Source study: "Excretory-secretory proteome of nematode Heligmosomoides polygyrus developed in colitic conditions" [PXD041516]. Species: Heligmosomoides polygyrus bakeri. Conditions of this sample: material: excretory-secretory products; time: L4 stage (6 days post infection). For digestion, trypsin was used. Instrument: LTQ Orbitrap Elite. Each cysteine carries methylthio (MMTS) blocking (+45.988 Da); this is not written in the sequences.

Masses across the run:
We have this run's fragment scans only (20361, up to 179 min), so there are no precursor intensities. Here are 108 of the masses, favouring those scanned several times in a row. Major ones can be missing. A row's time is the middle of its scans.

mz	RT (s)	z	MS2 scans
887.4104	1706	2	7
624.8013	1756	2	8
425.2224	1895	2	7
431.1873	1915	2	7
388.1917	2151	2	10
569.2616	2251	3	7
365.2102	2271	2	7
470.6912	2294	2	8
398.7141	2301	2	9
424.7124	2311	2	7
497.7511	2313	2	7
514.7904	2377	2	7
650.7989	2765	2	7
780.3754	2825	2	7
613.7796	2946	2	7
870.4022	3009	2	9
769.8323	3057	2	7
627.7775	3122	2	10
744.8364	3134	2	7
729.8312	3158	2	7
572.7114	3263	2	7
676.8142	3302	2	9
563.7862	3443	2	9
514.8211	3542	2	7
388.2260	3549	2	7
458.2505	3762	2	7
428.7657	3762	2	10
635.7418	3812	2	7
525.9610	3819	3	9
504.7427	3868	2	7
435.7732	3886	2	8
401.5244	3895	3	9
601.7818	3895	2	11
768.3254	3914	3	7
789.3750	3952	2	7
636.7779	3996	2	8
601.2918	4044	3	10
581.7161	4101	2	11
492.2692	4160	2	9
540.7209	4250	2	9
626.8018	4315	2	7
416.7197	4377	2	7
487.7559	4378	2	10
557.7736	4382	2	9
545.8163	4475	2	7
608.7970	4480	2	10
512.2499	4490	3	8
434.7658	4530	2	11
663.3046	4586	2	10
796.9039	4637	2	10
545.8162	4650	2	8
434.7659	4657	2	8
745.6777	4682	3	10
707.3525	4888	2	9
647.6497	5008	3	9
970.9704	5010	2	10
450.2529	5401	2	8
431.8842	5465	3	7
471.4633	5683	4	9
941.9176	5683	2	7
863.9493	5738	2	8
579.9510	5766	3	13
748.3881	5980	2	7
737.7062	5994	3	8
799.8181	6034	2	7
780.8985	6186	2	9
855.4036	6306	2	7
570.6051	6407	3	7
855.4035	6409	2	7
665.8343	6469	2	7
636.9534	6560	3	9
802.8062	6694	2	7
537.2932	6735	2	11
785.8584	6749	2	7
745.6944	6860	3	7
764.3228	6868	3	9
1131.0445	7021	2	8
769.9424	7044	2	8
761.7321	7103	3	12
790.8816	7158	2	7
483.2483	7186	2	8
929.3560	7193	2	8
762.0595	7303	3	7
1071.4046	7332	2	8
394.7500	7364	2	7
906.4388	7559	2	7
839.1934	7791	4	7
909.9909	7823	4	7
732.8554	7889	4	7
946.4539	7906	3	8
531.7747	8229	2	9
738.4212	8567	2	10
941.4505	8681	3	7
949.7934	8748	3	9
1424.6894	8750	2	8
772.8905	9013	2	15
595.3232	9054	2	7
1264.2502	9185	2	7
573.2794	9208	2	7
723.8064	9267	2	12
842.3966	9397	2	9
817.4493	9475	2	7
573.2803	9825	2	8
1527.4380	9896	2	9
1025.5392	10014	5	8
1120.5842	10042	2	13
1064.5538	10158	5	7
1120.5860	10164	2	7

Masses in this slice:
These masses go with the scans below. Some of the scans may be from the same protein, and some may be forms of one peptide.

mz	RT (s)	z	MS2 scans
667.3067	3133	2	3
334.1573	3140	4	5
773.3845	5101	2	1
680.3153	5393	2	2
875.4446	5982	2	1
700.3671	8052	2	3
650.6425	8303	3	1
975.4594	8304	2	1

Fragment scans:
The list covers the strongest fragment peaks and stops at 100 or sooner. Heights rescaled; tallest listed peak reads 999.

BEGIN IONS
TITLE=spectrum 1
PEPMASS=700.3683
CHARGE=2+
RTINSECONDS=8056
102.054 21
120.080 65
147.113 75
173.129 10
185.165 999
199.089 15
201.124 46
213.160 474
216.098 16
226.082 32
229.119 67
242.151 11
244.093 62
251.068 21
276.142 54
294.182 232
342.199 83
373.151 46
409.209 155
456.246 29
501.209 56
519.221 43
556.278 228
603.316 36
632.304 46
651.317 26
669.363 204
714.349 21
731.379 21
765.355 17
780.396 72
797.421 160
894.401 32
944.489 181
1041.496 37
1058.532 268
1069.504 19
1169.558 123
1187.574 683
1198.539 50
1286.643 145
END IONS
Best match: IVENFQLFDFK - secure
Source protein: NADP-dependent oxidoreductase domain-containing protein (HPBE_LOCUS19050, A0A3P8F2C7)
Identified fragments: 185.165 = a(2), 1187.574 = y(9), 213.160 = b(2), 1058.532 = y(8), 294.182 = y(2), 556.278 = y(4), 669.363 = y(5), 944.489 = y(7), 797.421 = y(6), 409.209 = y(3), 1286.643 = y(10), 1169.558 = y(9)-H2O, 342.199 = b(3), 147.113 = y(1), 780.396 = y(6)-NH3, 229.119 = internal VE, 120.080 = imm(F), 244.093 = internal EN, 201.124 = internal VE-CO, 519.221 = internal ENFQ, 1041.496 = y(8)-NH3, 603.316 = b(5), 226.082 = internal EN-H2O, 456.246 = b(4), 714.349 = b(6)-NH3, 731.379 = b(6), 102.054 = imm(E), 216.098 = internal EN-CO, 242.151 = internal QL

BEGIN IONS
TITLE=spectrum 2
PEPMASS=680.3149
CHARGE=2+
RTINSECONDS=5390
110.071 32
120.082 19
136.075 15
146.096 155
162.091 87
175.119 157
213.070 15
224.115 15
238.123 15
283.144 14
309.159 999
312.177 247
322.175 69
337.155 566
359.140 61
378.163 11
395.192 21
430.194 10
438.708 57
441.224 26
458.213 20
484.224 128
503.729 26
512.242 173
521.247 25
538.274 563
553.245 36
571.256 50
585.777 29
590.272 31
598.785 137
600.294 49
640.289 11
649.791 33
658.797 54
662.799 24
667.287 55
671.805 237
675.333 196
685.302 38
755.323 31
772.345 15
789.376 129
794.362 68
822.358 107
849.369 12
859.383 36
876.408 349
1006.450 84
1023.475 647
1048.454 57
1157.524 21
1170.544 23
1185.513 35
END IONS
Best match: [+26.0157]-YFFSNHPEHR - probable
Source protein: GLOBIN domain-containing protein (HPBE_LOCUS15075, A0A183G1J6)
Identified fragments: 309.159 = a(2), 1023.475 = y(8), 337.155 = b(2), 538.274 = y(4), 876.408 = y(7), 312.177 = y(2), 671.805 = parent-NH3++, 675.333 = y(5), 512.242 = y(8)++, 175.119 = y(1), 789.376 = y(6), 484.224 = b(3), 822.358 = b(6), 162.091 = a(1), 1006.450 = y(8)-NH3, 794.362 = a(6), 438.708 = y(7)++, 1048.454 = b(8), 667.287 = b(5)-H2O, 571.256 = b(4), 685.302 = b(5), 859.383 = y(7)-NH3, 553.245 = b(4)-H2O, 1185.513 = b(9), 110.071 = imm(H), 585.777 = y(9)++, 503.729 = y(8)-NH3++, 441.224 = y(3), 521.247 = y(4)-NH3, 1170.544 = y(9), 1157.524 = a(9), 395.192 = y(6)++, 120.082 = imm(F), 772.345 = y(6)-NH3, 136.075 = imm(Y), 430.194 = y(7)-NH3++

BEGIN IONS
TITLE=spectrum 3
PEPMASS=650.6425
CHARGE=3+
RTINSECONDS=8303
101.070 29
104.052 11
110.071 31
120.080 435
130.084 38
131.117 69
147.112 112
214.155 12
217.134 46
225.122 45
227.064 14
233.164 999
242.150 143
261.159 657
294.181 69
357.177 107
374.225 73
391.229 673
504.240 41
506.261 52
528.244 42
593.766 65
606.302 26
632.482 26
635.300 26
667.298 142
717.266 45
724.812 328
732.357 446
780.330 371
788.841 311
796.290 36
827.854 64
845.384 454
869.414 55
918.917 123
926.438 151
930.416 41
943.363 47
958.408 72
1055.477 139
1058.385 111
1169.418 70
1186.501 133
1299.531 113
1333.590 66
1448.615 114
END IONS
Best match: LFLQDFMEGHPEDPFK - secure
Source protein: NADP-dependent oxidoreductase domain-containing protein (HPBE_LOCUS19050, A0A3P8F2C7)
Identified fragments: 233.164 = a(2), 391.229 = y(3), 261.159 = b(2), 845.384 = y(14)++, 732.357 = y(6), 120.080 = imm(F), 724.812 = y(12)++, 788.841 = y(13)++, 926.438 = y(8), 242.150 = internal LQ, 667.298 = y(11)++, 1055.477 = y(9), 918.917 = y(15)++, 1448.615 = y(12), 147.112 = y(1), 357.177 = internal LQD, 294.181 = y(2), 1333.590 = y(11), 593.766 = y(10)++, 869.414 = y(7), 506.261 = y(4), 528.244 = y(9)++, 110.071 = imm(H), 101.070 = imm(Q), 635.300 = y(5), 214.155 = internal LQ-CO, 104.052 = imm(M)

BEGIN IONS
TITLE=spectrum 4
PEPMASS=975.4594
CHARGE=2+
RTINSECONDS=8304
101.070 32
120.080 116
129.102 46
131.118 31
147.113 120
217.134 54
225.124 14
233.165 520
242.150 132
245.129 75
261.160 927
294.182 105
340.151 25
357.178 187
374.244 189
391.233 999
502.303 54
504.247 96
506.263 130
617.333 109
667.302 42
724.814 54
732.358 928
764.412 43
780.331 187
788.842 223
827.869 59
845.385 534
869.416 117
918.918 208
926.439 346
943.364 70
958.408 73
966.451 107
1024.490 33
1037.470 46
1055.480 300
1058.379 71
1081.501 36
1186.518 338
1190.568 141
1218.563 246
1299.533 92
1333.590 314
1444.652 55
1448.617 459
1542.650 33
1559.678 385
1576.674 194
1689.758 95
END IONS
The same neutral mass as scan 3, at another charge and at about the same time. The peaks in common include that scan's y(9), y(11), y(11)++, y(12), y(12)++, y(13)++, y(14)++ and y(15)++.
Best match: LFLQDFMEGHPEDPFK - secure
Source protein: NADP-dependent oxidoreductase domain-containing protein (HPBE_LOCUS19050, A0A3P8F2C7)
Identified fragments: 391.233 = y(3), 732.358 = y(6), 261.160 = b(2), 845.385 = y(14)++, 233.165 = a(2), 1448.617 = y(12), 1559.678 = b(13), 926.439 = y(8), 1186.518 = y(10), 1333.590 = y(11), 1055.480 = y(9), 1218.563 = b(10), 788.842 = y(13)++, 918.918 = y(15)++, 1576.674 = y(13), 374.244 = b(3), 357.178 = internal LQD, 1190.568 = a(10), 242.150 = internal LQ, 506.263 = y(4), 147.113 = y(1), 869.416 = y(7), 120.080 = imm(F), 617.333 = b(5), 966.451 = parent-H2O++, 294.182 = y(2), 504.247 = internal FLQD, 1689.758 = y(14), 245.129 = internal PF, 1444.652 = b(12), 724.814 = y(12)++, 502.303 = b(4), 217.134 = internal PF-CO, 1037.470 = y(9)-H2O, 129.102 = y(1)-H2O, 667.302 = y(11)++, 1081.501 = b(9), 1542.650 = b(13)-NH3, 1024.490 = b(8), 101.070 = imm(Q)

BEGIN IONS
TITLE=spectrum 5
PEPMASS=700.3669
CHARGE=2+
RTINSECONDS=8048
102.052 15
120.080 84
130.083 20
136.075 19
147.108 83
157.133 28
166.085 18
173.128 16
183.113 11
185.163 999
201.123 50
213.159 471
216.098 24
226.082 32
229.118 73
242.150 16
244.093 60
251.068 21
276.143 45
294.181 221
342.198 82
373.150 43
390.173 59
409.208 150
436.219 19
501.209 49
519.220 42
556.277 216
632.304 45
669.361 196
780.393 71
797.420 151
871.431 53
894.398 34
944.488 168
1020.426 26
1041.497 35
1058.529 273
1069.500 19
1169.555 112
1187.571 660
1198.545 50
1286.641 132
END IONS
Same precursor as scan 1 and at about the same time. Shared peaks include that scan's y(3), y(4), y(5), y(6), y(7), y(8), y(9) and y(10).
Best match: IVENFQLFDFK - secure
Source protein: NADP-dependent oxidoreductase domain-containing protein (HPBE_LOCUS19050, A0A3P8F2C7)
Identified fragments: 185.163 = a(2), 1187.571 = y(9), 213.159 = b(2), 1058.529 = y(8), 294.181 = y(2), 556.277 = y(4), 669.361 = y(5), 944.488 = y(7), 797.420 = y(6), 409.208 = y(3), 1286.641 = y(10), 1169.555 = y(9)-H2O, 120.080 = imm(F), 342.198 = b(3), 229.118 = internal VE, 780.393 = y(6)-NH3, 244.093 = internal EN, 201.123 = internal VE-CO, 519.220 = internal ENFQ, 1041.497 = y(8)-NH3, 226.082 = internal EN-H2O, 216.098 = internal EN-CO, 242.150 = internal QL

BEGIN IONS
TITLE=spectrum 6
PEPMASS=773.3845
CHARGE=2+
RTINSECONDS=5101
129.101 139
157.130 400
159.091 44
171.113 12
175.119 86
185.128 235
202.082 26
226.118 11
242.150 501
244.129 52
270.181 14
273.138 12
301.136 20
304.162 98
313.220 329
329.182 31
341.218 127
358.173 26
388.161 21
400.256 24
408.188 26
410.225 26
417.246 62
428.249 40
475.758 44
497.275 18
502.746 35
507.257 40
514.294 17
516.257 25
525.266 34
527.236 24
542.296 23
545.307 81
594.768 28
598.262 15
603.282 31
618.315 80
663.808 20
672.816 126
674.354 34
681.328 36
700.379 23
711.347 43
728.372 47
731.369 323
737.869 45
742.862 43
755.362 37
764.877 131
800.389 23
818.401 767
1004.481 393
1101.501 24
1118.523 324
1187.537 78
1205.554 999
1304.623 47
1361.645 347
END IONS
Best match: AIGVSNWSGEQIER - secure
Source protein: NADP-dependent oxidoreductase domain-containing protein (HPBE_LOCUS19050, A0A3P8F2C7)
Identified fragments: 1205.554 = y(10), 818.401 = y(7), 242.150 = b(3), 1004.481 = y(8), 1361.645 = y(12), 1118.523 = y(9), 731.369 = y(6), 185.128 = b(2), 764.877 = parent-NH3++, 341.218 = b(4), 672.816 = y(12)-NH3++, 304.162 = y(2), 175.119 = y(1), 545.307 = y(4), 1187.537 = y(10)-H2O, 417.246 = y(3), 244.129 = internal GVS, 728.372 = b(7), 1304.623 = y(11), 737.869 = y(13)++, 159.091 = imm(W), 711.347 = b(7)-NH3, 428.249 = b(5), 681.328 = y(12)++, 502.746 = y(8)++, 674.354 = y(5), 525.266 = b(6)-NH3, 603.282 = y(10)++, 594.768 = y(10)-NH3++, 358.173 = internal GVSN, 202.082 = internal SN, 1101.501 = y(9)-NH3, 400.256 = a(5), 800.389 = y(7)-H2O, 700.379 = a(7), 542.296 = b(6), 388.161 = internal SNW, 270.181 = internal IGV, 171.113 = internal IG, 226.118 = internal GVS-H2O

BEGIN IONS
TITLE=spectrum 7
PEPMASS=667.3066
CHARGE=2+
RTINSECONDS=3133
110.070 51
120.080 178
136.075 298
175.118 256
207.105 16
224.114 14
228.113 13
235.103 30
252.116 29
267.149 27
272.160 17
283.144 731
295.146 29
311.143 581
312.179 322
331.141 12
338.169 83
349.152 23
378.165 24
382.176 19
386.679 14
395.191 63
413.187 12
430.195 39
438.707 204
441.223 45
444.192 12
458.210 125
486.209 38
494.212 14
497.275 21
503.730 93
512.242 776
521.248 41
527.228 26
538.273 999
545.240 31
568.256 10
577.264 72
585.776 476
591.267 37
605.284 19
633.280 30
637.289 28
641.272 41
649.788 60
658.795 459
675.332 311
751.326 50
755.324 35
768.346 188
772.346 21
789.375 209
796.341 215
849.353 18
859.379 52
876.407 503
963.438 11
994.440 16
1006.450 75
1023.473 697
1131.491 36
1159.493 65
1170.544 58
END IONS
Compared with scan 2, the neutral mass is about 26.02 Da lighter. The peaks in common include scan 2's y(6), y(6)++, y(7), y(7)++, y(8), y(8)++, y(9) and y(9)++. Shifted by that mass: that scan's b(2) to 311.143, b(3) to 458.210, b(4) to 545.240, b(6) to 796.341, b(9) to 1159.493.
Best match: YFFSNHPEHR - secure
Source protein: GLOBIN domain-containing protein (HPBE_LOCUS15075, A0A183G1J6)
Identified fragments: 538.273 = y(4), 512.242 = y(8)++, 283.144 = a(2), 1023.473 = y(8), 311.143 = b(2), 876.407 = y(7), 585.776 = y(9)++, 658.795 = parent-NH3++, 312.179 = y(2), 675.332 = y(5), 136.075 = imm(Y), 175.118 = y(1), 796.341 = b(6), 789.375 = y(6), 438.707 = y(7)++, 768.346 = a(6), 120.080 = imm(F), 458.210 = b(3), 503.730 = y(8)-NH3++, 338.169 = y(5)++, 1006.450 = y(8)-NH3, 577.264 = y(9)-NH3++, 1159.493 = b(9), 395.191 = y(6)++, 1170.544 = y(9), 859.379 = y(7)-NH3, 110.070 = imm(H), 441.223 = y(3), 641.272 = b(5)-H2O, 521.248 = y(4)-NH3, 430.195 = y(7)-NH3++, 486.209 = internal FSNH, 545.240 = b(4), 295.146 = internal FF, 267.149 = internal FF-CO, 527.228 = b(4)-H2O, 349.152 = internal FSN, 772.346 = y(6)-NH3, 382.176 = internal FFS, 386.679 = y(6)-NH3++, 331.141 = internal FSN-H2O

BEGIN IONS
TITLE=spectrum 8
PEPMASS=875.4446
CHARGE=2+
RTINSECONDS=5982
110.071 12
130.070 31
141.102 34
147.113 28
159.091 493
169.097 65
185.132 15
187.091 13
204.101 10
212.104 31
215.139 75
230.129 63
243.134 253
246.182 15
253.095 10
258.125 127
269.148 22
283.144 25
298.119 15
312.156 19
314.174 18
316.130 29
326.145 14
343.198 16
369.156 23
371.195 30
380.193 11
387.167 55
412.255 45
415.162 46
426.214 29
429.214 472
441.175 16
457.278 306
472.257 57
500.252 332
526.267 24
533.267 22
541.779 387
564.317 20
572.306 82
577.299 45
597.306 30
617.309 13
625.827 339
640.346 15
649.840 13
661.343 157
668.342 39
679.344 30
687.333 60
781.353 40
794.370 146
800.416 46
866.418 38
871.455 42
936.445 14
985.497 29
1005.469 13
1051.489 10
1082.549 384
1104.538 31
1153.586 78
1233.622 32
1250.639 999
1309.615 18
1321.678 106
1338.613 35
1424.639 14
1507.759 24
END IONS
Best match: LEWAPAPNALDDPNVK - secure
Source protein: NADP-dependent oxidoreductase domain-containing protein (HPBE_LOCUS19050, A0A3P8F2C7)
Identified fragments: 1250.639 = y(12), 159.091 = imm(W), 429.214 = b(3), 541.779 = y(10)++, 1082.549 = y(10), 625.827 = y(12)++, 500.252 = b(4), 457.278 = y(4), 243.134 = b(2), 661.343 = y(13)++, 258.125 = internal WA, 1321.678 = y(13), 572.306 = y(5), 1153.586 = y(11), 215.139 = a(2), 169.097 = internal AP, 230.129 = internal WA-CO, 687.333 = y(6), 472.257 = a(4), 387.167 = internal EWA, 800.416 = y(7), 577.299 = y(11)++, 871.455 = y(8), 668.342 = b(6), 141.102 = internal AP-CO, 1233.622 = y(12)-NH3, 212.104 = internal PN, 597.306 = b(5), 316.130 = internal EW, 426.214 = internal WAPA, 985.497 = y(9), 147.113 = y(1), 1507.759 = y(14), 369.156 = internal EWA-H2O, 533.267 = y(10)-NH3++, 564.317 = internal PAPNAL, 343.198 = y(3)-NH3, 246.182 = y(2), 298.119 = internal EW-H2O, 640.346 = a(6), 617.309 = y(12)-NH3++, 380.193 = internal PAPN

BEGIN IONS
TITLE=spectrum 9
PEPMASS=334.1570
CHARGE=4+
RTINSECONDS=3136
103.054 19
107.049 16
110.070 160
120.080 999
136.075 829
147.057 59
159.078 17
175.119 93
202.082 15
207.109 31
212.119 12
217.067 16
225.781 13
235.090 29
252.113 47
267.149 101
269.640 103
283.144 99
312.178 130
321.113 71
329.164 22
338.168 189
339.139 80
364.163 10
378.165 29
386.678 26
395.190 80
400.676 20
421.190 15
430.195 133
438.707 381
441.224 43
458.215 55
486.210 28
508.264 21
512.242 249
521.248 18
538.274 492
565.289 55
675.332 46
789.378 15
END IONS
Same neutral mass as scan 7, at another charge and at about the same time. Shared peaks include that scan's y(3), y(4), y(5), y(5)++, y(6), y(6)++, y(7)++ and y(8)++.
Best match: YFFSNHPEHR - secure
Source protein: GLOBIN domain-containing protein (HPBE_LOCUS15075, A0A183G1J6)
Identified fragments: 120.080 = imm(F), 136.075 = imm(Y), 538.274 = y(4), 438.707 = y(7)++, 512.242 = y(8)++, 338.168 = y(5)++, 110.070 = imm(H), 430.195 = y(7)-NH3++, 312.178 = y(2), 269.640 = y(4)++, 283.144 = a(2), 175.119 = y(1), 339.139 = internal SNH, 395.190 = y(6)++, 458.215 = b(3), 675.332 = y(5), 441.224 = y(3), 486.210 = internal FSNH, 386.678 = y(6)-NH3++, 329.164 = y(5)-H2O++, 521.248 = y(4)-NH3, 789.378 = y(6), 202.082 = internal SN, 225.781 = y(5)+++, 364.163 = internal HPE

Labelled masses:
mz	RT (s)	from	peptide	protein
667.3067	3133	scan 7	YFFSNHPEHR	GLOBIN domain-containing protein (A0A183G1J6)
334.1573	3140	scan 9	YFFSNHPEHR	GLOBIN domain-containing protein (A0A183G1J6)
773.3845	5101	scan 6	AIGVSNWSGEQIER	NADP-dependent oxidoreductase domain-containing protein (A0A3P8F2C7)
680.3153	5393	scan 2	[+26.0157]-YFFSNHPEHR	GLOBIN domain-containing protein (A0A183G1J6)
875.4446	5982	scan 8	LEWAPAPNALDDPNVK	NADP-dependent oxidoreductase domain-containing protein (A0A3P8F2C7)
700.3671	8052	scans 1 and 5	IVENFQLFDFK	NADP-dependent oxidoreductase domain-containing protein (A0A3P8F2C7)
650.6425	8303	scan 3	LFLQDFMEGHPEDPFK	NADP-dependent oxidoreductase domain-containing protein (A0A3P8F2C7)
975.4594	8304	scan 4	LFLQDFMEGHPEDPFK	NADP-dependent oxidoreductase domain-containing protein (A0A3P8F2C7)

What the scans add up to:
- Scans 1, 3, 4, 5, 6 and 8: 4 peptides of NADP-dependent oxidoreductase domain-containing protein (HPBE_LOCUS19050, A0A3P8F2C7). These scans cover residues 64-77, 135-150, 185-195 and 213-228 of its 233 residues.